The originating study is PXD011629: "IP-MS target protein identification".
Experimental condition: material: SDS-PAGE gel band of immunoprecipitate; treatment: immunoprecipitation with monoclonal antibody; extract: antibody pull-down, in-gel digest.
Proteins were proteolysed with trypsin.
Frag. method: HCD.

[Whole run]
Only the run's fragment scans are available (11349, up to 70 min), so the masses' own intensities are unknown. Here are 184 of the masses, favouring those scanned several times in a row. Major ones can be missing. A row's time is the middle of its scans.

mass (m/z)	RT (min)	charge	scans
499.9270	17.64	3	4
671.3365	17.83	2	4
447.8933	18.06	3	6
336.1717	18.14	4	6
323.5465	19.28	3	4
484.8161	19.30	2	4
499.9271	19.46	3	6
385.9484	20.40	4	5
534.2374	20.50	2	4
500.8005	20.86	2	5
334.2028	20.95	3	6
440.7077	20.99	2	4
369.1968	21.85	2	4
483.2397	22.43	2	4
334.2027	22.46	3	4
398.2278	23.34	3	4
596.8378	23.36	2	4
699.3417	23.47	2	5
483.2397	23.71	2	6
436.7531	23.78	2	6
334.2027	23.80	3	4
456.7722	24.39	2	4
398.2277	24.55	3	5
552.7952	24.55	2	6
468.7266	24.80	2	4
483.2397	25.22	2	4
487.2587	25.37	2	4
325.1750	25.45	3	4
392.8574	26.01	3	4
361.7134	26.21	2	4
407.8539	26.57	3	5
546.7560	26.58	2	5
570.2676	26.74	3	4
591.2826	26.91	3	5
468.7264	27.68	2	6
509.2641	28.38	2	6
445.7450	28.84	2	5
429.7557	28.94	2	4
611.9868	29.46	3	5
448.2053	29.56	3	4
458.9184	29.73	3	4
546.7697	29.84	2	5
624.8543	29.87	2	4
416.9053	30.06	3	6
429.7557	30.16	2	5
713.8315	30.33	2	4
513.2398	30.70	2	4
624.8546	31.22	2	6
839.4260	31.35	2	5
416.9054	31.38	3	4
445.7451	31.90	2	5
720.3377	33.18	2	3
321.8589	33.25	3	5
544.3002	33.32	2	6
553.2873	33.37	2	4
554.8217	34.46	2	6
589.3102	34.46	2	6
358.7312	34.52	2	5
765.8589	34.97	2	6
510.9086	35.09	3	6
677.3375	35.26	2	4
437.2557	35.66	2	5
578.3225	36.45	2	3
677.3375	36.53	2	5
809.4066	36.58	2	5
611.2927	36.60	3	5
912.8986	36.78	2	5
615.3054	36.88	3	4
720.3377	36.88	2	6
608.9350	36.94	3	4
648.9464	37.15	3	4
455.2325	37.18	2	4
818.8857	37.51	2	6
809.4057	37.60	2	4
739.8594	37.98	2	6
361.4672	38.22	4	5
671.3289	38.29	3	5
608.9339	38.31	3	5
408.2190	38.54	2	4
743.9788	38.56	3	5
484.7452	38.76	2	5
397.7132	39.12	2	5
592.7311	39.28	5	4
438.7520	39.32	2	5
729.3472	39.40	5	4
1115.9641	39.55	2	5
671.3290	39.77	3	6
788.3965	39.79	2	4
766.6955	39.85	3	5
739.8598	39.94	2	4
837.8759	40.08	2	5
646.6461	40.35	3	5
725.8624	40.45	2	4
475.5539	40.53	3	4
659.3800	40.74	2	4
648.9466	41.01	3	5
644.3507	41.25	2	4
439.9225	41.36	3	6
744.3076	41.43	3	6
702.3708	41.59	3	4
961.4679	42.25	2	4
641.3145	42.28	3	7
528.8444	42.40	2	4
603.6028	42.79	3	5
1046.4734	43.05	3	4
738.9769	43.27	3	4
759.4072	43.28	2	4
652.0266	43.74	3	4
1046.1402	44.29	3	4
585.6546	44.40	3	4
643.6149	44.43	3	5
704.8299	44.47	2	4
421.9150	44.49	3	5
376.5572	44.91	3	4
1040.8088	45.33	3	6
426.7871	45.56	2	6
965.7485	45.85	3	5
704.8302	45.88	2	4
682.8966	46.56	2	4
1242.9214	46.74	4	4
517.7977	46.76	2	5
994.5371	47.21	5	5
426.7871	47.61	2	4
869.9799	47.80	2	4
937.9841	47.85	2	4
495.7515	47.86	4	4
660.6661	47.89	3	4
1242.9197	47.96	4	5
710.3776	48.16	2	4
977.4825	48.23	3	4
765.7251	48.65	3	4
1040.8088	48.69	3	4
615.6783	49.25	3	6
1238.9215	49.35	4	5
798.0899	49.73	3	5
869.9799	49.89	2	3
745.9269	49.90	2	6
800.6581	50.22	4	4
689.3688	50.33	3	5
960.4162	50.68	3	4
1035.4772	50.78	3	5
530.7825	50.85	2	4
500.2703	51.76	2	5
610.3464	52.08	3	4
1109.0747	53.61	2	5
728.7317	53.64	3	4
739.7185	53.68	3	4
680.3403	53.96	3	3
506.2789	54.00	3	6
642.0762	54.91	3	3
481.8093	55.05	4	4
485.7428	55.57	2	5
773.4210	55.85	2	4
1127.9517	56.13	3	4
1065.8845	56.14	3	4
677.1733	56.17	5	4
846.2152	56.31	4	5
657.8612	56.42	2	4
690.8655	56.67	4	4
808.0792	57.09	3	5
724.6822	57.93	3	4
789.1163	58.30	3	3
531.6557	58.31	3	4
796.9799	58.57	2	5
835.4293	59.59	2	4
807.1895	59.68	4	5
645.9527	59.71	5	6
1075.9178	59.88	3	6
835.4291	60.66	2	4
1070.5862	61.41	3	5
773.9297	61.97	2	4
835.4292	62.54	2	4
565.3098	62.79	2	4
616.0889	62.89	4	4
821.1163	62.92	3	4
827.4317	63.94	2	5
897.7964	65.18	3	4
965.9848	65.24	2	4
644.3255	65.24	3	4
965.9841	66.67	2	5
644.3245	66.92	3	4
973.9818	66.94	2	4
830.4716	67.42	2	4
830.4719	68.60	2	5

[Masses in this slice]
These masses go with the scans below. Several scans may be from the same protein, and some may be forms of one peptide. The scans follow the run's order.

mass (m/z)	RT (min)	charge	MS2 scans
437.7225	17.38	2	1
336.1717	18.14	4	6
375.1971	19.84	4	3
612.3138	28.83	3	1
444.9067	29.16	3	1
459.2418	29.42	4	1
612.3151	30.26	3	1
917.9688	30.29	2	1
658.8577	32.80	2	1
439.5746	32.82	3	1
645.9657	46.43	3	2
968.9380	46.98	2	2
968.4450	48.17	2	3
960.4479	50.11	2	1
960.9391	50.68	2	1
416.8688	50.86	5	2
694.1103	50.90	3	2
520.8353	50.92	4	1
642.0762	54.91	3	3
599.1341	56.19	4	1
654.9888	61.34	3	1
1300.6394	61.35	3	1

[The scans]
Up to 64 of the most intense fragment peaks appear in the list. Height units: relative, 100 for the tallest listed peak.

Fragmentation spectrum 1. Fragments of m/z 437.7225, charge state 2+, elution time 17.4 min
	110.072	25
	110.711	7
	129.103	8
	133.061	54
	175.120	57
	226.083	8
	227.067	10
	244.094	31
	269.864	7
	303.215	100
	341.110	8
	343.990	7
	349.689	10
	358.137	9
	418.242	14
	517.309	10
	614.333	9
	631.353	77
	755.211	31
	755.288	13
Plausible peptides:
* DQNVDKR (99%)
Protein: 2-oxoglutarate dehydrogenase complex component E1 (OGDH, Q02218, Homo sapiens)
Ions assigned:
175.120  y(1)
303.215  y(2)
418.242  y(3)
517.309  y(4)
631.353  y(5)
244.094  b(2)
358.137  b(3)
614.333  y(5)-17
226.083  b(2)-18
227.067  b(2)-17
341.110  b(3)-17

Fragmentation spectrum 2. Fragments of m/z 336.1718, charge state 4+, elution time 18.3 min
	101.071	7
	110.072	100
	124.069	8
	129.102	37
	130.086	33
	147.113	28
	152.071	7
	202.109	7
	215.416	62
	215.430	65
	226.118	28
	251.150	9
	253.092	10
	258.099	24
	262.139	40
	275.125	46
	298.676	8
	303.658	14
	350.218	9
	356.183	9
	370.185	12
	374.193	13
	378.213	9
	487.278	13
Plausible peptides:
* HHVLHDQNVDK (99%)
Protein: 2-oxoglutarate dehydrogenase complex component E1 (OGDH, Q02218, Homo sapiens)
Ions assigned:
147.113  y(1)
262.139  y(2)
275.125  b(2)
374.193  b(3)
487.278  b(4)
370.185  b(6)^2+
129.102  y(1)-18
130.086  y(1)-17
356.183  b(3)-18
251.150  internal LH
253.092  internal HD
350.218  internal HVL
101.071  Q immonium
110.072  H immonium

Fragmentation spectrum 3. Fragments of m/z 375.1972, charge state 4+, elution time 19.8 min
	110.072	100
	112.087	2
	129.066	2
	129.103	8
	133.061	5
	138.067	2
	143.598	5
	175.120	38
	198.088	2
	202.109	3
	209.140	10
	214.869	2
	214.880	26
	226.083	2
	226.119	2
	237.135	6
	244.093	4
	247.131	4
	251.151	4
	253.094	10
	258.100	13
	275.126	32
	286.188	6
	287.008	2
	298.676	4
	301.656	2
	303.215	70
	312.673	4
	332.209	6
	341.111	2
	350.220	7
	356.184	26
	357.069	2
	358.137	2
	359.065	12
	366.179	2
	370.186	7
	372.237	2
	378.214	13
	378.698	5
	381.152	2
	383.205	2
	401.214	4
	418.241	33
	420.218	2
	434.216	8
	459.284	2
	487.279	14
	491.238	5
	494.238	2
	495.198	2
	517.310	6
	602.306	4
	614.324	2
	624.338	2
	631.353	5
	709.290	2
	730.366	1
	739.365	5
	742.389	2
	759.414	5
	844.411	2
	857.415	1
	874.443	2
Relative to scan 2, the neutral mass is about 156.10 Da heavier. Recurring here: that scan's b(2), b(4) and b(6)^2+. Moved by the same mass: scan 2's y(1) to 303.215 (y(2) here), y(2) to 418.241 (y(3) here).
Plausible peptides:
* HHVLHDQNVDKR (99%)
Protein: 2-oxoglutarate dehydrogenase complex component E1 (OGDH, Q02218, Homo sapiens)
Ions assigned:
175.120  y(1)
303.215  y(2)
418.241  y(3)
517.310  y(4)
631.353  y(5)
759.414  y(6)
874.443  y(7)
275.126  b(2)
138.067  b(2)^2+
487.279  b(4)
624.338  b(5)
312.673  b(5)^2+
739.365  b(6)
370.186  b(6)^2+
434.216  b(7)^2+
491.238  b(8)^2+
286.188  y(2)-17
143.598  y(2)-17^2+
401.214  y(3)-17
614.324  y(5)-17
742.389  y(6)-17
857.415  y(7)-17
356.184  b(3)-18
247.131  a(2)
459.284  a(4)
209.140  internal HV-28
237.135  internal HV
244.093  internal DQ
251.151  internal LH
253.094  internal HD
350.220  internal HVL
358.137  internal DQN
366.179  internal LHD
381.152  internal HDQ
494.238  internal LHDQ
495.198  internal HDQN
110.072  H immonium
112.087  R-17 immonium

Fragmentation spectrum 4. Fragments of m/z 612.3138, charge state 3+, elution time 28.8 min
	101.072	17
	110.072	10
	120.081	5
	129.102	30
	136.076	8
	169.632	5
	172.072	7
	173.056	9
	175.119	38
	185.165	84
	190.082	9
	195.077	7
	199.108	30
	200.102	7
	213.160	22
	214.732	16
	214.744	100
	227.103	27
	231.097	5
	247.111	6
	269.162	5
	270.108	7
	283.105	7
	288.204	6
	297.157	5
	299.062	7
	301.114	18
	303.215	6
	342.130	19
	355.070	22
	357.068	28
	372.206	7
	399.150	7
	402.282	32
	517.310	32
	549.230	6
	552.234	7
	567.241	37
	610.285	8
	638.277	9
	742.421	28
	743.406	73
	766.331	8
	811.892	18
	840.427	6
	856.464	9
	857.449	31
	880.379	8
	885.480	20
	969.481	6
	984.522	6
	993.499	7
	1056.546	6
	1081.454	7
Plausible peptides:
* VIPEDGPAAQNPEN(deam)VKR (99%)
Protein: 2-oxoglutarate dehydrogenase complex component E1 (OGDH, Q02218, Homo sapiens)
Ions assigned:
175.119  y(1)
303.215  y(2)
402.282  y(3)
517.310  y(4)
743.406  y(6)
372.206  y(6)^2+
857.449  y(7)
1056.546  y(9)
811.892  y(15)^2+
213.160  b(2)
840.427  y(7)-17
185.165  a(2)
270.108  internal DGP
297.157  internal GPAA
342.130  internal PED
399.150  internal PEDG
567.241  internal PEDGPA
101.072  Q immonium

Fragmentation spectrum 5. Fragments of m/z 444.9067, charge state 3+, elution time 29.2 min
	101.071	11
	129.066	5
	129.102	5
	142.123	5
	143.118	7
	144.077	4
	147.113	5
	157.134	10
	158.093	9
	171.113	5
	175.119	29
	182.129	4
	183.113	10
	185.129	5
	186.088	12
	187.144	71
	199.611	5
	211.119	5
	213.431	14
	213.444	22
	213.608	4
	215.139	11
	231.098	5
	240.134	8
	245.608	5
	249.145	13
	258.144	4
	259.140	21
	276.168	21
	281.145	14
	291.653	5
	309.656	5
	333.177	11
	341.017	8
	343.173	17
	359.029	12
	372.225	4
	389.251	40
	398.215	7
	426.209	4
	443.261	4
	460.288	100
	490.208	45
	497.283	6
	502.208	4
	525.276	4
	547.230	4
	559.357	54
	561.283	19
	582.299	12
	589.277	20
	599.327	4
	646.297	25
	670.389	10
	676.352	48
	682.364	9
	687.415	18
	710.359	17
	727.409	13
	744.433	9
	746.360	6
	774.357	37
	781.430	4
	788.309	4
Plausible peptides:
* ARDM(ox)VGQVAITR (99%)
Protein: 2-oxoglutarate dehydrogenase complex component E1 (OGDH, Q02218, Homo sapiens)
Ions assigned:
175.119  y(1)
276.168  y(2)
389.251  y(3)
460.288  y(4)
559.357  y(5)
687.415  y(6)
744.433  y(7)
343.173  b(3)
490.208  b(4)
245.608  b(4)^2+
589.277  b(5)
646.297  b(6)
774.357  b(7)
158.093  y(1)-17
259.140  y(2)-17
372.225  y(3)-17
443.261  y(4)-17
670.389  y(6)-17
727.409  y(7)-17
211.119  b(2)-17
426.209  b(4)-64
525.276  b(5)-64
582.299  b(6)-64
710.359  b(7)-64
561.283  a(5)
746.360  a(7)
143.118  internal VA-28
157.134  internal AI-28
171.113  internal VA
185.129  internal AI
186.088  internal GQ
187.144  internal IT-28
215.139  internal IT
101.071  Q immonium

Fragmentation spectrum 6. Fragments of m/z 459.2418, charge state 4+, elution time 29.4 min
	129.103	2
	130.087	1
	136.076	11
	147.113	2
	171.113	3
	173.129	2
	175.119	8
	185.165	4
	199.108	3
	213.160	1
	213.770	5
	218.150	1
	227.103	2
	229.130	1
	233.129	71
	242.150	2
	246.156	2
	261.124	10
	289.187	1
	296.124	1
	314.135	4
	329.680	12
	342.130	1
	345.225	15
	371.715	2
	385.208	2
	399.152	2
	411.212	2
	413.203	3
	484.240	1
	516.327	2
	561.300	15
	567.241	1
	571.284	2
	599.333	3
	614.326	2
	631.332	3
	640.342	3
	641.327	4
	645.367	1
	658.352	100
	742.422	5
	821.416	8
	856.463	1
Relative to scan 4, this peptide measures about 0.98 Da lighter. The peaks in common include that scan's b(2) and y(1). Moved by the same mass, divided by the ion's charge: that scan's y(4) to 516.327, y(6) to 742.422, y(6)^2+ to 371.715, y(7) to 856.463.
Plausible peptides:
* VIPEDGPAAQNPENVKR (90%)
Protein: 2-oxoglutarate dehydrogenase complex component E1 (OGDH, Q02218, Homo sapiens)
Ions assigned:
175.119  y(1)
516.327  y(4)
645.367  y(5)
742.422  y(6)
371.715  y(6)^2+
856.463  y(7)
213.160  b(2)
821.416  b(16)-18^2+
185.165  a(2)

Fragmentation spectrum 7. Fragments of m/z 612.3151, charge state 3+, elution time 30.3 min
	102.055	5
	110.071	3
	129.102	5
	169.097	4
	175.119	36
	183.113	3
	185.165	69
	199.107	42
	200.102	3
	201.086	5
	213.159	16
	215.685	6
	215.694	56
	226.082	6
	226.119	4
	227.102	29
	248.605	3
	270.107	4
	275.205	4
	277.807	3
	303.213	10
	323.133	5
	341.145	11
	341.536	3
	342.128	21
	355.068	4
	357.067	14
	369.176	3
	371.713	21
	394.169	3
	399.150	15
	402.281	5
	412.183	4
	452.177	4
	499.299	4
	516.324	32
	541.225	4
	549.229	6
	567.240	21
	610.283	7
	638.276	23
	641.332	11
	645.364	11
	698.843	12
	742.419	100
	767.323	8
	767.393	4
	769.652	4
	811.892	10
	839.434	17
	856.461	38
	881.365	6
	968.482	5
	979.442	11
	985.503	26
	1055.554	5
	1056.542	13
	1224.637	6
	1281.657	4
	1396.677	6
The same precursor as scan 4. A modification may sit on another residue here, which would move the fragments between the two sites. The peaks in common include scan 4's b(2), y(1), y(2), y(3), y(9) and y(15)^2+.
Plausible peptides:
* VIPEDGPAAQ(deam)NPENVKR (95%)
Protein: 2-oxoglutarate dehydrogenase complex component E1 (OGDH, Q02218, Homo sapiens)
Ions assigned:
175.119  y(1)
303.213  y(2)
402.281  y(3)
516.324  y(4)
645.364  y(5)
742.419  y(6)
371.713  y(6)^2+
856.461  y(7)
985.503  y(8)
1056.542  y(9)
1224.637  y(11)
1281.657  y(12)
641.332  y(12)^2+
1396.677  y(13)
698.843  y(13)^2+
811.892  y(15)^2+
213.159  b(2)
499.299  y(4)-17
839.434  y(7)-17
968.482  y(8)-17
185.165  a(2)
169.097  internal PA
199.107  internal PE-28
201.086  internal AQ(deam)
226.119  internal GPA
227.102  internal PE
270.107  internal DGP
341.145  internal Q(deam)NP
342.128  internal PED
369.176  internal PAAQ(deam)
399.150  internal PEDG
412.183  internal AQ(deam)NP
567.240  internal PEDGPA
102.055  E immonium

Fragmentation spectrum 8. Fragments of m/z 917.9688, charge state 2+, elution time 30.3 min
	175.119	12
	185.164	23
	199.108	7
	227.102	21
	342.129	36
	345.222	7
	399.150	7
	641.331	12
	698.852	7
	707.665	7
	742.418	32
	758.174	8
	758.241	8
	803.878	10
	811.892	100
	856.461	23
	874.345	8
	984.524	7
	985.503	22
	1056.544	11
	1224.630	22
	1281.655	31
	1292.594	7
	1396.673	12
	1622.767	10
The same neutral mass as scan 7, in a different charge state and at about the same time. Recurring here: that scan's y(8), y(9), y(11), y(12), y(12)^2+, y(13), y(13)^2+ and y(15)^2+.
Plausible peptides:
* VIPEDGPAAQ(deam)NPENVKR (95%)
Protein: 2-oxoglutarate dehydrogenase complex component E1 (OGDH, Q02218, Homo sapiens)
Ions assigned:
175.119  y(1)
742.418  y(6)
856.461  y(7)
985.503  y(8)
1056.544  y(9)
1224.630  y(11)
1281.655  y(12)
641.331  y(12)^2+
1396.673  y(13)
698.852  y(13)^2+
1622.767  y(15)
811.892  y(15)^2+
185.164  a(2)
199.108  internal PE-28
227.102  internal PE
342.129  internal PED
399.150  internal PEDG

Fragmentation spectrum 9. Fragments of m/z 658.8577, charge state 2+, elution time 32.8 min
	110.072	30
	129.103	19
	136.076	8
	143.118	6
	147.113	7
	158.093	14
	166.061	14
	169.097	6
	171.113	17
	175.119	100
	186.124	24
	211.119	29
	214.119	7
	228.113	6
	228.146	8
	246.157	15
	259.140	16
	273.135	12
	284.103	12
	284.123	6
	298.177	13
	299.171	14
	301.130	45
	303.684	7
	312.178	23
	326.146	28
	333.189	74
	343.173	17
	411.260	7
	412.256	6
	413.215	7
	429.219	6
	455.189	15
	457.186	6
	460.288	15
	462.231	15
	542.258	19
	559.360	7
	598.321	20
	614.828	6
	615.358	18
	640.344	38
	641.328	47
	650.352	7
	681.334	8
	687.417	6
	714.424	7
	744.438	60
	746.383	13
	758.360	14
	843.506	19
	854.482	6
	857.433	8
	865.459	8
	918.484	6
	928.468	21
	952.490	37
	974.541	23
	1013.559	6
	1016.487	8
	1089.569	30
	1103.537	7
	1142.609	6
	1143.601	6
Relative to scan 5, this peptide measures about 16.00 Da lighter. Shared peaks include that scan's b(3), y(1), y(4), y(5), y(6) and y(7). Moved by the same mass: that scan's b(7) to 758.360.
Plausible peptides:
* ARDMVGQVAITR (99%)
Protein: 2-oxoglutarate dehydrogenase complex component E1 (OGDH, Q02218, Homo sapiens)
Ions assigned:
175.119  y(1)
460.288  y(4)
559.360  y(5)
687.417  y(6)
744.438  y(7)
843.506  y(8)
974.541  y(9)
1089.569  y(10)
228.146  b(2)
343.173  b(3)
758.360  b(7)
857.433  b(8)
429.219  b(8)^2+
928.468  b(9)
1142.609  b(11)
158.093  y(1)-17
259.140  y(2)-17
614.828  y(11)-17^2+
211.119  b(2)-17
326.146  b(3)-17
457.186  b(4)-17
650.352  precursor-17^2+
299.171  internal QVA
412.256  internal QVAI

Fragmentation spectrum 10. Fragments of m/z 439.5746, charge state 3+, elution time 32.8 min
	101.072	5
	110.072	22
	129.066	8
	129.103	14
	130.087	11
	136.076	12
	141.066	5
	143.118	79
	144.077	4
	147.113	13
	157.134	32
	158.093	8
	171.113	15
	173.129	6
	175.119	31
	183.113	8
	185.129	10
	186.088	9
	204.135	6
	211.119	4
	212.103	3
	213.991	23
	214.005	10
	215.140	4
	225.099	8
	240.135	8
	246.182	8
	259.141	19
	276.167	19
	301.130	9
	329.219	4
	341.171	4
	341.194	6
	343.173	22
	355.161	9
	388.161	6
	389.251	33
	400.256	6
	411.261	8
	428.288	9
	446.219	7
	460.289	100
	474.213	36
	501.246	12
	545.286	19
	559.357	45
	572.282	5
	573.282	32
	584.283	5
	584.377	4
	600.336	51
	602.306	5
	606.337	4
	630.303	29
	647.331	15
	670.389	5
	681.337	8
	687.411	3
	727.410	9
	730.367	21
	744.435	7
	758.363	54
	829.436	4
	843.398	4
Same neutral mass as scan 9, in a different charge state and at about the same time. Shared peaks include scan 9's b(3), b(7), y(1), y(4), y(5), y(6) and y(7).
Plausible peptides:
* ARDMVGQVAITR (99%)
Protein: 2-oxoglutarate dehydrogenase complex component E1 (OGDH, Q02218, Homo sapiens)
Ions assigned:
175.119  y(1)
276.167  y(2)
389.251  y(3)
460.289  y(4)
559.357  y(5)
687.411  y(6)
744.435  y(7)
545.286  y(10)^2+
343.173  b(3)
474.213  b(4)
573.282  b(5)
630.303  b(6)
758.363  b(7)
158.093  y(1)-17
259.141  y(2)-17
670.389  y(6)-17
727.410  y(7)-17
211.119  b(2)-17
446.219  a(4)
602.306  a(6)
730.367  a(7)
143.118  internal VA-28
157.134  internal AI-28
171.113  internal VA
185.129  internal AI
186.088  internal GQ
215.140  internal IT
101.072  Q immonium

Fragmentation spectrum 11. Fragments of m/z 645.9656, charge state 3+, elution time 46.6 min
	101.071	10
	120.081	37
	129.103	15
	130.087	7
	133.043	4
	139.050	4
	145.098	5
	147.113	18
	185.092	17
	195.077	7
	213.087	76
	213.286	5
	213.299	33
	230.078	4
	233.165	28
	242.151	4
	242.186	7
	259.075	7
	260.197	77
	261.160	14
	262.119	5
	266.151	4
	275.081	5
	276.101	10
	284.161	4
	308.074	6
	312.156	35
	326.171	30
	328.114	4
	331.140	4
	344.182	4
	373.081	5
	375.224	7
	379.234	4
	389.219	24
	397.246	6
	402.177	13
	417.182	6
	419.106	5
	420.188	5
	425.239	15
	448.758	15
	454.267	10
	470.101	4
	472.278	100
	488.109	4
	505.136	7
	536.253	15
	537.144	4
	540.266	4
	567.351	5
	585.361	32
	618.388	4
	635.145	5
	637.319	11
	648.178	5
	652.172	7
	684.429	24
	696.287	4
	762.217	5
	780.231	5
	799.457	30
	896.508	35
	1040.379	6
Plausible peptides:
* FLQM(ox)C(cam)NDDPDVLPDLK (99%)
Protein: 2-oxoglutarate dehydrogenase complex component E1 (OGDH, Q02218, Homo sapiens)
Ions assigned:
147.113  y(1)
260.197  y(2)
375.224  y(3)
472.278  y(4)
585.361  y(5)
684.429  y(6)
799.457  y(7)
896.508  y(8)
448.758  y(8)^2+
261.160  b(2)
389.219  b(3)
536.253  b(4)
696.287  b(5)
1040.379  b(8)
129.103  y(1)-18
130.087  y(1)-17
242.186  y(2)-18
454.267  y(4)-18
567.351  y(5)-18
233.165  a(2)
185.092  internal DP-28
213.087  internal DP
230.078  internal ND
242.151  internal LQ
275.081  internal C(cam)N
276.101  internal QM(ox)
308.074  internal M(ox)C(cam)
312.156  internal PDV
326.171  internal LPD
328.114  internal DDP
425.239  internal PDVL
505.136  internal C(cam)NDD
537.144  internal M(ox)C(cam)ND
637.319  internal PDVLPD
101.071  Q immonium
120.081  F immonium
133.043  C(cam) immonium

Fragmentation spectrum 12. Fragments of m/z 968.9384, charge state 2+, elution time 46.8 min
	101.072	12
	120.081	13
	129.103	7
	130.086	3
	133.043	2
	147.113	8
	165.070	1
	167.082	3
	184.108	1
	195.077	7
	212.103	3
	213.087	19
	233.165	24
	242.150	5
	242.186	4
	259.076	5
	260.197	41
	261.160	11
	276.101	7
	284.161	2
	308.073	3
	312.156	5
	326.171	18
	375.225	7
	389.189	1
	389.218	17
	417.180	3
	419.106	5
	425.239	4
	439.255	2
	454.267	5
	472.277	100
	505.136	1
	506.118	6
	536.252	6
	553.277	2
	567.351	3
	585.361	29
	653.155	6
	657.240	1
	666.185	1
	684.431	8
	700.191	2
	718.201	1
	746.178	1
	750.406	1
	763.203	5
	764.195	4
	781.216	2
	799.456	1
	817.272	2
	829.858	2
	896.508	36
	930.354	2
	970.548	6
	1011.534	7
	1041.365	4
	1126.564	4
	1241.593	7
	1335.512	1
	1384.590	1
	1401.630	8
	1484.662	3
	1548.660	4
Against scan 11, this peptide measures about 0.99 Da heavier. Recurring here: that scan's y(1), y(2), y(3), y(4), y(5), y(6), y(7) and y(8). Shifted by that mass: scan 11's b(8) to 1041.365.
Plausible peptides:
* FLQM(ox)C(cam)N(deam)DDPDVLPDLK (99%)
Protein: 2-oxoglutarate dehydrogenase complex component E1 (OGDH, Q02218, Homo sapiens)
Ions assigned:
147.113  y(1)
260.197  y(2)
375.225  y(3)
472.277  y(4)
585.361  y(5)
684.431  y(6)
799.456  y(7)
896.508  y(8)
1011.534  y(9)
1126.564  y(10)
1241.593  y(11)
1401.630  y(12)
1548.660  y(13)
261.160  b(2)
389.218  b(3)
536.252  b(4)
1041.365  b(8)
129.103  y(1)-18
130.086  y(1)-17
242.186  y(2)-18
454.267  y(4)-18
567.351  y(5)-18
1384.590  y(12)-17
1484.662  y(13)-64
829.858  y(14)-18^2+
233.165  a(2)
213.087  internal DP
242.150  internal LQ
276.101  internal QM(ox)
308.073  internal M(ox)C(cam)
312.156  internal PDV
326.171  internal LPD
389.189  internal LQM(ox)
425.239  internal PDVL
439.255  internal LPDL
506.118  internal C(cam)N(deam)DD
101.072  Q immonium
120.081  F immonium
133.043  C(cam) immonium

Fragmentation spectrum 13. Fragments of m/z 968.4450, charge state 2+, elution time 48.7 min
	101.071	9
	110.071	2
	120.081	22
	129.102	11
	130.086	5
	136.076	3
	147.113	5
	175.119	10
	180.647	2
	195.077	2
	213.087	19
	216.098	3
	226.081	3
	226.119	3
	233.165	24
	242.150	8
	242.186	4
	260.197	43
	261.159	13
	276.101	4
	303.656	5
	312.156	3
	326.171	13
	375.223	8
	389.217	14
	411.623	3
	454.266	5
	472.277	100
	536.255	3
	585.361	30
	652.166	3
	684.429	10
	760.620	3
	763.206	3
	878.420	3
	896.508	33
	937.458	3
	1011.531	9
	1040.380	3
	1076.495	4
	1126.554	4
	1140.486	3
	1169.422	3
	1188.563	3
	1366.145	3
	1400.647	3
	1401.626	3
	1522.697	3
Same neutral mass as scan 11, at another charge, but 2 min later. The peaks in common include that scan's b(8), y(1), y(2), y(3), y(4), y(5), y(6) and y(8).
Plausible peptides:
* FLQM(ox)C(cam)NDDPDVLPDLK (99%)
Protein: 2-oxoglutarate dehydrogenase complex component E1 (OGDH, Q02218, Homo sapiens)
Ions assigned:
147.113  y(1)
260.197  y(2)
375.223  y(3)
472.277  y(4)
585.361  y(5)
684.429  y(6)
896.508  y(8)
1011.531  y(9)
1126.554  y(10)
1400.647  y(12)
261.159  b(2)
389.217  b(3)
536.255  b(4)
1040.380  b(8)
129.102  y(1)-18
130.086  y(1)-17
242.186  y(2)-18
454.266  y(4)-18
233.165  a(2)
213.087  internal DP
242.150  internal LQ
276.101  internal QM(ox)
312.156  internal PDV
326.171  internal LPD
101.071  Q immonium
120.081  F immonium

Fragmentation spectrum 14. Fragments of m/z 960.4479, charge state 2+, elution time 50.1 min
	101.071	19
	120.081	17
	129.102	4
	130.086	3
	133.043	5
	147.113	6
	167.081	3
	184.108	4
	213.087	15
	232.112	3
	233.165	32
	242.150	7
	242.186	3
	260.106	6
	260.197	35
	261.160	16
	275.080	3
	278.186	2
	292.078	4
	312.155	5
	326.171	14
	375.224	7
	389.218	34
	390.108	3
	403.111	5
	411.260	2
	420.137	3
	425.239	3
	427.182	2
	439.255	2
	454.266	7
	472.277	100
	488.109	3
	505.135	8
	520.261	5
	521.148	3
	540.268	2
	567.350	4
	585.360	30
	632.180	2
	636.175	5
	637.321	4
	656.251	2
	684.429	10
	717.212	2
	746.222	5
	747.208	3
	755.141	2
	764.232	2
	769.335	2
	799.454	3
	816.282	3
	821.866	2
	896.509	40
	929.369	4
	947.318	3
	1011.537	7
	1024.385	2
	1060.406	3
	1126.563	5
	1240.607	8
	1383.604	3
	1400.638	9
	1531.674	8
Compared with scan 11, the neutral mass is about 15.99 Da lighter. Shared peaks include that scan's y(1), y(2), y(3), y(4), y(5), y(6), y(7) and y(8). Moved by the same mass: scan 11's b(4) to 520.261, b(8) to 1024.385.
Plausible peptides:
* FLQMC(cam)NDDPDVLPDLK (99%)
Protein: 2-oxoglutarate dehydrogenase complex component E1 (OGDH, Q02218, Homo sapiens)
Ions assigned:
147.113  y(1)
260.197  y(2)
375.224  y(3)
472.277  y(4)
585.360  y(5)
684.429  y(6)
799.454  y(7)
896.509  y(8)
1011.537  y(9)
1126.563  y(10)
1240.607  y(11)
1400.638  y(12)
1531.674  y(13)
261.160  b(2)
389.218  b(3)
520.261  b(4)
1024.385  b(8)
129.102  y(1)-18
130.086  y(1)-17
242.186  y(2)-18
454.266  y(4)-18
567.350  y(5)-18
1383.604  y(12)-17
821.866  y(14)-17^2+
233.165  a(2)
213.087  internal DP
232.112  internal QM-28
242.150  internal LQ
260.106  internal QM
275.080  internal C(cam)N
292.078  internal MC(cam)
312.155  internal PDV
326.171  internal LPD
390.108  internal C(cam)ND
420.137  internal QMC(cam)
425.239  internal PDVL
427.182  internal DPDV
439.255  internal LPDL
505.135  internal C(cam)NDD
521.148  internal MC(cam)ND
637.321  internal PDVLPD
101.071  Q immonium
120.081  F immonium
133.043  C(cam) immonium

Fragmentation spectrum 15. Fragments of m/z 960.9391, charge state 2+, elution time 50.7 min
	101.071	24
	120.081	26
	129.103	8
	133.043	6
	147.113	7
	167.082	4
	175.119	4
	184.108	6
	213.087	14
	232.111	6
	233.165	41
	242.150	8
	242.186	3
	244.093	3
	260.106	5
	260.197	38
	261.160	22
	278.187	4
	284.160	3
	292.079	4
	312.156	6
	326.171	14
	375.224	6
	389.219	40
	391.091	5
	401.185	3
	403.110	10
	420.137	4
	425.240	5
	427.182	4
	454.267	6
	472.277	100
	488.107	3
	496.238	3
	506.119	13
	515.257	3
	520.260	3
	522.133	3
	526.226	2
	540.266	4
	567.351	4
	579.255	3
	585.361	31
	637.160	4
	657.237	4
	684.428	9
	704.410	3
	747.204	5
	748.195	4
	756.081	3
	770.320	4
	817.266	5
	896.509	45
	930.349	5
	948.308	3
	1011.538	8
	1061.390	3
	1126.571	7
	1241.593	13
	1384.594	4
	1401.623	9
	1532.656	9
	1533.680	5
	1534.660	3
Against scan 14, the neutral mass is about 0.98 Da heavier. Shared peaks include that scan's y(2), y(3), y(4), y(5), y(6), y(8), y(9) and y(10). Moved by the same mass: that scan's y(11) to 1241.593, y(12) to 1401.623, y(13) to 1532.656.
Plausible peptides:
* FLQMC(cam)N(deam)DDPDVLPDLK (99%)
Protein: 2-oxoglutarate dehydrogenase complex component E1 (OGDH, Q02218, Homo sapiens)
Ions assigned:
147.113  y(1)
260.197  y(2)
375.224  y(3)
472.277  y(4)
585.361  y(5)
684.428  y(6)
896.509  y(8)
1011.538  y(9)
1126.571  y(10)
1241.593  y(11)
1401.623  y(12)
1532.656  y(13)
261.160  b(2)
389.219  b(3)
520.260  b(4)
129.103  y(1)-18
242.186  y(2)-18
454.267  y(4)-18
567.351  y(5)-18
1384.594  y(12)-17
233.165  a(2)
213.087  internal DP
232.111  internal QM-28
242.150  internal LQ
260.106  internal QM
292.079  internal MC(cam)
312.156  internal PDV
326.171  internal LPD
391.091  internal C(cam)N(deam)D
420.137  internal QMC(cam)
425.240  internal PDVL
427.182  internal DPDV
506.119  internal C(cam)N(deam)DD
522.133  internal MC(cam)N(deam)D
101.071  Q immonium
120.081  F immonium
133.043  C(cam) immonium

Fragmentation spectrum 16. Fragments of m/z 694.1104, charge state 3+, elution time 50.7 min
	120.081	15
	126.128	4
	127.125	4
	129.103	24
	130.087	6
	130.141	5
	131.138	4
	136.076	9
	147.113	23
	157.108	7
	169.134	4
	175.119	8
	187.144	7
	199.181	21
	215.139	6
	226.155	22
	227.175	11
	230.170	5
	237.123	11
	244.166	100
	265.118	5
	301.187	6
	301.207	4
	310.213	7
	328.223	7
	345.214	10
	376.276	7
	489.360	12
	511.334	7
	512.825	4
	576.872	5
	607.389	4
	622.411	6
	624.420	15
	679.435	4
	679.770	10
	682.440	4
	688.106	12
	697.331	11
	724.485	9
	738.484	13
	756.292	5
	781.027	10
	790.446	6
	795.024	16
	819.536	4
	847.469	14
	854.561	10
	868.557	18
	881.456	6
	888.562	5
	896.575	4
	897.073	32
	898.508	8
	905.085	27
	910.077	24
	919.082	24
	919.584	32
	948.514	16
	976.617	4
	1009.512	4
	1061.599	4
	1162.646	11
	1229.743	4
Plausible peptides:
* RQILLPFRKPLIIFTPK (99%)
Protein: 2-oxoglutarate dehydrogenase complex component E1 (OGDH, Q02218, Homo sapiens) (or a close relative)
Ions assigned:
147.113  y(1)
244.166  y(2)
345.214  y(3)
511.334  b(4)
624.420  b(5)
512.825  b(8)^2+
576.872  b(9)^2+
738.484  b(12)^2+
795.024  b(13)^2+
919.082  b(15)^2+
129.103  y(1)-18
130.087  y(1)-17
226.155  y(2)-18
607.389  b(5)-17
910.077  b(15)-18^2+
688.106  precursor-18^3+
120.081  F immonium
919.584  b(15)^2+ isotope
Probable second peptide in the scan: IITLTGPTNAIFK (2+), giving b(2) 227.175, b(3) 328.223, y(7) 790.446, y(8) 847.469, y(9) 948.514, y(10) 1061.599, y(11) 1162.646

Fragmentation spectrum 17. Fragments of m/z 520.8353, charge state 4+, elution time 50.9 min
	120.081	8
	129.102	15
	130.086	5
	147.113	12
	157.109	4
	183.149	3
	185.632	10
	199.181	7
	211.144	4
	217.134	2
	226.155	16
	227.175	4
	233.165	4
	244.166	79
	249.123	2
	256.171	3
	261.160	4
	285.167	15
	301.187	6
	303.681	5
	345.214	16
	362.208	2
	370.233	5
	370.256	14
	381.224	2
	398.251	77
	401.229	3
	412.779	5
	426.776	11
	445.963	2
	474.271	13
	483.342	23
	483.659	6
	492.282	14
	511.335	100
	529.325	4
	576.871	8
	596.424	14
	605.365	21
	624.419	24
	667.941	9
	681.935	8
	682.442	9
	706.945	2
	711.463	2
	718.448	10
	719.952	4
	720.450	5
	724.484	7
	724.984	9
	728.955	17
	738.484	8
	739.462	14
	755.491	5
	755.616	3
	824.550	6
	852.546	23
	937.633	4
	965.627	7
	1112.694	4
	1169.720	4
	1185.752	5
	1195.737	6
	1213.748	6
Same neutral mass as scan 16, in a different charge state and at about the same time. Shared peaks include that scan's b(4), b(5), b(9)^2+, b(12)^2+, y(1), y(2) and y(3).
Plausible peptides:
* RQILLPFRKPLIIFTPK (99%)
Protein: 2-oxoglutarate dehydrogenase complex component E1 (OGDH, Q02218, Homo sapiens) (or a close relative)
Ions assigned:
147.113  y(1)
244.166  y(2)
345.214  y(3)
492.282  y(4)
605.365  y(5)
718.448  y(6)
728.955  y(12)^2+
285.167  b(2)
398.251  b(3)
511.335  b(4)
256.171  b(4)^2+
624.419  b(5)
576.871  b(9)^2+
681.935  b(11)^2+
738.484  b(12)^2+
129.102  y(1)-18
130.086  y(1)-17
226.155  y(2)-18
474.271  y(4)-18
719.952  y(12)-18^2+
381.224  b(3)-17
370.256  a(3)
483.342  a(4)
596.424  a(5)
183.149  internal LP-28
199.181  internal IL-28
211.144  internal LP
227.175  internal IL
233.165  internal IF-28
249.123  internal FT
261.160  internal IF
362.208  internal IFT
401.229  internal PFR
529.325  internal PFRK
739.462  internal PFRKPL
120.081  F immonium
682.442  b(11)^2+ isotope
720.450  y(12)-18^2+ isotope

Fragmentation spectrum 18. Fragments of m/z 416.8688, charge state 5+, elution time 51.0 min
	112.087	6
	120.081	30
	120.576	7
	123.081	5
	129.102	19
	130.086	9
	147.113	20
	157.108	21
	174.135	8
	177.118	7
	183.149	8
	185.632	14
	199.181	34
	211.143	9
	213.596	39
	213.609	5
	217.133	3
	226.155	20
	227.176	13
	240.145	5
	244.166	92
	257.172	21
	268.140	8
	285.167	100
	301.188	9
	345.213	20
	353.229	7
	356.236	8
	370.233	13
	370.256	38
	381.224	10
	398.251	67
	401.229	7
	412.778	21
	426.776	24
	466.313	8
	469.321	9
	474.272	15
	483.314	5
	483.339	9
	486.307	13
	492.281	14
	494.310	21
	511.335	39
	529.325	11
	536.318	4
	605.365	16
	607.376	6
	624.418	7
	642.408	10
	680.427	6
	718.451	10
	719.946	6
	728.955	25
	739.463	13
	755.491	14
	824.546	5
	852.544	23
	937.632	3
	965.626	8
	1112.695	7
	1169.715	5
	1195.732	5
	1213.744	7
The same neutral mass as scan 16, in a different charge state and at about the same time. Shared peaks include that scan's b(4), b(5), y(1), y(2) and y(3).
Plausible peptides:
* RQILLPFRKPLIIFTPK (99%)
Protein: 2-oxoglutarate dehydrogenase complex component E1 (OGDH, Q02218, Homo sapiens) (or a close relative)
Ions assigned:
147.113  y(1)
244.166  y(2)
345.213  y(3)
492.281  y(4)
605.365  y(5)
718.451  y(6)
680.427  y(11)^2+
728.955  y(12)^2+
486.307  y(12)^3+
285.167  b(2)
398.251  b(3)
511.335  b(4)
624.418  b(5)
129.102  y(1)-18
130.086  y(1)-17
226.155  y(2)-18
474.272  y(4)-18
719.946  y(12)-18^2+
268.140  b(2)-17
381.224  b(3)-17
494.310  b(4)-17
257.172  a(2)
370.256  a(3)
483.339  a(4)
183.149  internal LP-28
199.181  internal IL-28
211.143  internal LP
227.176  internal IL
401.229  internal PFR
529.325  internal PFRK
739.463  internal PFRKPL
112.087  R-17 immonium
120.081  F immonium

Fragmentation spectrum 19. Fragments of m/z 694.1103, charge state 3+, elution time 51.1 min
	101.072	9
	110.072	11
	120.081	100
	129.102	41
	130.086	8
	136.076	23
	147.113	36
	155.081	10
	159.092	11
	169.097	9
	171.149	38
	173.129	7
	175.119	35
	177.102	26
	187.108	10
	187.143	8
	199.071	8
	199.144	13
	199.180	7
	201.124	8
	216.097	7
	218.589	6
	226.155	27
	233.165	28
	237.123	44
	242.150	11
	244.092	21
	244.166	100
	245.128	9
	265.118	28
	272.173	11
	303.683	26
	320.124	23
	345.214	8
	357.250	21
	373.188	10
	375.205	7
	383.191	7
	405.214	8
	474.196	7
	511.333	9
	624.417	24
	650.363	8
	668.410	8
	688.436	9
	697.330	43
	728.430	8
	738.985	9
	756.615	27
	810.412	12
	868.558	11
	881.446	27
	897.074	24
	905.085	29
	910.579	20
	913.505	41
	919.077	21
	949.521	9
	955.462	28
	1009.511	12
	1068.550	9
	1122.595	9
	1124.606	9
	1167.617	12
The same precursor as scan 16 and at about the same time. Shared peaks include that scan's b(4), b(5), b(15)^2+, y(1), y(2) and y(3).
Plausible peptides:
* RQILLPFRKPLIIFTPK (90%)
Protein: 2-oxoglutarate dehydrogenase complex component E1 (OGDH, Q02218, Homo sapiens) (or a close relative)
Ions assigned:
147.113  y(1)
244.166  y(2)
345.214  y(3)
511.333  b(4)
624.417  b(5)
919.077  b(15)^2+
129.102  y(1)-18
130.086  y(1)-17
226.155  y(2)-18
910.579  y(8)-18
688.436  precursor-17^3+
101.072  Q immonium
120.081  F immonium

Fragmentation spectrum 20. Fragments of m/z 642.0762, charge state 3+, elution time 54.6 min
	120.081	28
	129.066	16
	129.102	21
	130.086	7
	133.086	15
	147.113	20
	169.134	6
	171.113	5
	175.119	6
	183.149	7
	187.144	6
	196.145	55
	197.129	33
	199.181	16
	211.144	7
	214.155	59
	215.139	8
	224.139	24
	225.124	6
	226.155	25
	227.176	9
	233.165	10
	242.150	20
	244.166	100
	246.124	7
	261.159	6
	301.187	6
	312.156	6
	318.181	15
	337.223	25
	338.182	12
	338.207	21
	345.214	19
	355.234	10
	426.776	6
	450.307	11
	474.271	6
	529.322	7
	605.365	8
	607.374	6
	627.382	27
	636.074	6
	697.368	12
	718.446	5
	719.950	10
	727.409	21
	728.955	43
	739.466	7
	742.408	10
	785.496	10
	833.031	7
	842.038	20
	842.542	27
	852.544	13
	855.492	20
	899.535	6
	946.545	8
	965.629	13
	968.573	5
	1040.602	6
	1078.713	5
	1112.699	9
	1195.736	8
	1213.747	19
Compared with scan 18, this peptide measures about 156.10 Da lighter. The peaks in common include that scan's y(1), y(2), y(3), y(5), y(6) and y(12)^2+. Shifted by that mass: that scan's b(3) to 242.150 (b(2) here), b(4) to 355.234 (b(3) here).
Plausible peptides:
* QILLPFRKPLIIFTPK (99%)
Protein: 2-oxoglutarate dehydrogenase complex component E1 (OGDH, Q02218, Homo sapiens) (or a close relative)
Ions assigned:
147.113  y(1)
244.166  y(2)
345.214  y(3)
605.365  y(5)
718.446  y(6)
728.955  y(12)^2+
785.496  y(13)^2+
842.038  y(14)^2+
242.150  b(2)
355.234  b(3)
129.102  y(1)-18
130.086  y(1)-17
226.155  y(2)-18
474.271  y(4)-18
719.950  y(12)-18^2+
833.031  y(14)-18^2+
224.139  b(2)-18
225.124  b(2)-17
337.223  b(3)-18
338.207  b(3)-17
450.307  b(4)-18
214.155  a(2)
636.074  precursor-18^3+
183.149  internal LP-28
199.181  internal IL-28
211.144  internal LP
227.176  internal IL
233.165  internal IF-28
261.159  internal IF
529.322  internal PFRK
739.466  internal PFRKPL
120.081  F immonium
842.542  y(14)^2+ isotope

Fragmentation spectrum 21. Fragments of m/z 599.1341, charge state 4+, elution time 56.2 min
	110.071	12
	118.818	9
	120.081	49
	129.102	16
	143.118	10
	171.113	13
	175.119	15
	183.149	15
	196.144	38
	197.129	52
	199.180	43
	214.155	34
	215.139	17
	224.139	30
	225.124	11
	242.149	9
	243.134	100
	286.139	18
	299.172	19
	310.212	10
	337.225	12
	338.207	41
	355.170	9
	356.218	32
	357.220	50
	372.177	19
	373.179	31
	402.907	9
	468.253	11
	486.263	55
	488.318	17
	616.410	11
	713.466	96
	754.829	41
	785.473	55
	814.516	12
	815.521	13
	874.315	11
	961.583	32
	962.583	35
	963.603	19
Compared with scan 20, this peptide measures about 469.30 Da heavier. The peaks in common include scan 20's b(2). Moved by the same mass, divided by the ion's charge: that scan's y(1) to 616.410 (y(5) here), y(2) to 713.466 (y(6) here), y(3) to 814.516 (y(7) here), y(12)^2+ to 963.603 (y(16)^2+ here).
Plausible peptides:
* QILLPFRKPLIIFTPKSLLR (90%)
Protein: 2-oxoglutarate dehydrogenase complex component E1 (OGDH, Q02218, Homo sapiens) (or a close relative)
Ions assigned:
175.119  y(1)
488.318  y(4)
616.410  y(5)
713.466  y(6)
814.516  y(7)
961.583  y(8)
963.603  y(16)^2+
242.149  b(2)
224.139  b(2)-18
225.124  b(2)-17
337.225  b(3)-18
338.207  b(3)-17
214.155  a(2)
120.081  F immonium
815.521  y(7) isotope
962.583  y(8) isotope

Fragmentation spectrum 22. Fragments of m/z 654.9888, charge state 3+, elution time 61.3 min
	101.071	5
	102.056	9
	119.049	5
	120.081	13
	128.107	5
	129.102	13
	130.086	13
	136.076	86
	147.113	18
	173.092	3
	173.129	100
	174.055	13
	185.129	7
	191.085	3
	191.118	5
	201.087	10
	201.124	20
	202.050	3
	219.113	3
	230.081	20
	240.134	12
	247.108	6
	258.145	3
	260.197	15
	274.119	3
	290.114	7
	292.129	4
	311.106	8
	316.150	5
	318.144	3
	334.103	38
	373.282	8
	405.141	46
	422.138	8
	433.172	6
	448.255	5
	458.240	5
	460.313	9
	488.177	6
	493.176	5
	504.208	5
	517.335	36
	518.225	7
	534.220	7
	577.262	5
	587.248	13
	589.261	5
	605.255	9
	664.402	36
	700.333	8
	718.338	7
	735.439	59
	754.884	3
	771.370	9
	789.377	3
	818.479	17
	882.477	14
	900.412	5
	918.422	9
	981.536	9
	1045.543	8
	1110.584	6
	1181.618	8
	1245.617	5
Plausible peptides:
* TVDW(diox)ALAEYM(ox)AFGSLLK (90%)
Protein: 2-oxoglutarate dehydrogenase complex component E1 (OGDH, Q02218, Homo sapiens) (or a close relative)
Ions assigned:
147.113  y(1)
260.197  y(2)
373.282  y(3)
460.313  y(4)
517.335  y(5)
664.402  y(6)
735.439  y(7)
882.477  y(8)
1045.543  y(9)
1245.617  y(11)
201.124  b(2)
316.150  b(3)
534.220  b(4)
605.255  b(5)
718.338  b(6)
789.377  b(7)
918.422  b(8)
129.102  y(1)-18
130.086  y(1)-17
818.479  y(8)-64
981.536  y(9)-64
1110.584  y(10)-64
1181.618  y(11)-64
587.248  b(5)-18
700.333  b(6)-18
771.370  b(7)-18
900.412  b(8)-18
173.129  a(2)
577.262  a(5)
173.092  internal AE-28
185.129  internal AL
191.118  internal AF-28
201.087  internal AE
219.113  internal AF
240.134  internal GSL-18
258.145  internal GSL
274.119  internal FGS-18
290.114  internal W(diox)A
292.129  internal FGS
311.106  internal YM(ox)
334.103  internal DW(diox)
405.141  internal DW(diox)A
433.172  internal VDW(diox)
504.208  internal VDW(diox)A
518.225  internal DW(diox)AL
102.056  E immonium
120.081  F immonium
136.076  Y immonium

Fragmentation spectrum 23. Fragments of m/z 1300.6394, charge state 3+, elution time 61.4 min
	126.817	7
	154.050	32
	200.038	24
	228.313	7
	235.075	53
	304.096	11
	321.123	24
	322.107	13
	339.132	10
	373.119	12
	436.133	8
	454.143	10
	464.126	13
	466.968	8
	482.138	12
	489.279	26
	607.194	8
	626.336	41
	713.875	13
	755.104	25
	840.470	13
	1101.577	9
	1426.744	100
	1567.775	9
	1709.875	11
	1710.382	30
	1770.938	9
Plausible peptides:
* SM(ox)SC(cam)PSTGLTEDILTHIGNVASSVPVENFTIHGGLSR (90%)
Protein: 2-oxoglutarate dehydrogenase complex component E1 (OGDH, Q02218, Homo sapiens)
Ions assigned:
489.279  y(5)
626.336  y(6)
840.470  y(8)
1101.577  y(10)
1426.744  y(13)
713.875  y(13)^2+
1709.875  y(33)^2+
235.075  b(2)
322.107  b(3)
482.138  b(4)
304.096  b(3)-18
464.126  b(4)-18
454.143  a(4)
1710.382  y(33)^2+ isotope

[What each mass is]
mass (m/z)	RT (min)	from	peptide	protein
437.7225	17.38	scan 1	DQNVDKR	OGDH
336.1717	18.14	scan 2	HHVLHDQNVDK	OGDH
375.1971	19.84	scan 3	HHVLHDQNVDKR	OGDH
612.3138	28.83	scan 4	VIPEDGPAAQNPEN(deam)VKR	OGDH
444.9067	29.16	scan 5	ARDM(ox)VGQVAITR	OGDH
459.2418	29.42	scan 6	VIPEDGPAAQNPENVKR	OGDH
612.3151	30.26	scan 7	VIPEDGPAAQ(deam)NPENVKR	OGDH
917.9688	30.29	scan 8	VIPEDGPAAQ(deam)NPENVKR	OGDH
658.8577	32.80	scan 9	ARDMVGQVAITR	OGDH
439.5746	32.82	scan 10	ARDMVGQVAITR	OGDH
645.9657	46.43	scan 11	FLQM(ox)C(cam)NDDPDVLPDLK	OGDH
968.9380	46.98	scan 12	FLQM(ox)C(cam)N(deam)DDPDVLPDLK	OGDH
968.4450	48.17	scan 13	FLQM(ox)C(cam)NDDPDVLPDLK	OGDH
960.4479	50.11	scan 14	FLQMC(cam)NDDPDVLPDLK	OGDH
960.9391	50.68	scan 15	FLQMC(cam)N(deam)DDPDVLPDLK	OGDH
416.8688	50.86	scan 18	RQILLPFRKPLIIFTPK	OGDH (or a close relative)
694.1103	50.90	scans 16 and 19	RQILLPFRKPLIIFTPK	OGDH (or a close relative)
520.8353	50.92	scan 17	RQILLPFRKPLIIFTPK	OGDH (or a close relative)
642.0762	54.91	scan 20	QILLPFRKPLIIFTPK	OGDH (or a close relative)
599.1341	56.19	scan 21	QILLPFRKPLIIFTPKSLLR	OGDH (or a close relative)
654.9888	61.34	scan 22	TVDW(diox)ALAEYM(ox)AFGSLLK	OGDH (or a close relative)
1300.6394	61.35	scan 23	SM(ox)SC(cam)PSTGLTEDILTHIGNVASSVPVENFTIHGGLSR	OGDH

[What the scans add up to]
- Scans 1, 2, 3, 4, 5, 6, 7, 8, 9, 10, 11, 12, 13, 14, 15, 16, 17, 18, 19, 20, 21, 22 and 23: 11 peptides of 2-oxoglutarate dehydrogenase complex component E1 (OGDH, Q02218, Homo sapiens). These scans cover residues 601-637, 650-666, 687-698, 798-813, 844-864, 884-900 and 918-929 of its 1023 residues. 4 of the peptides could also come from a close relative.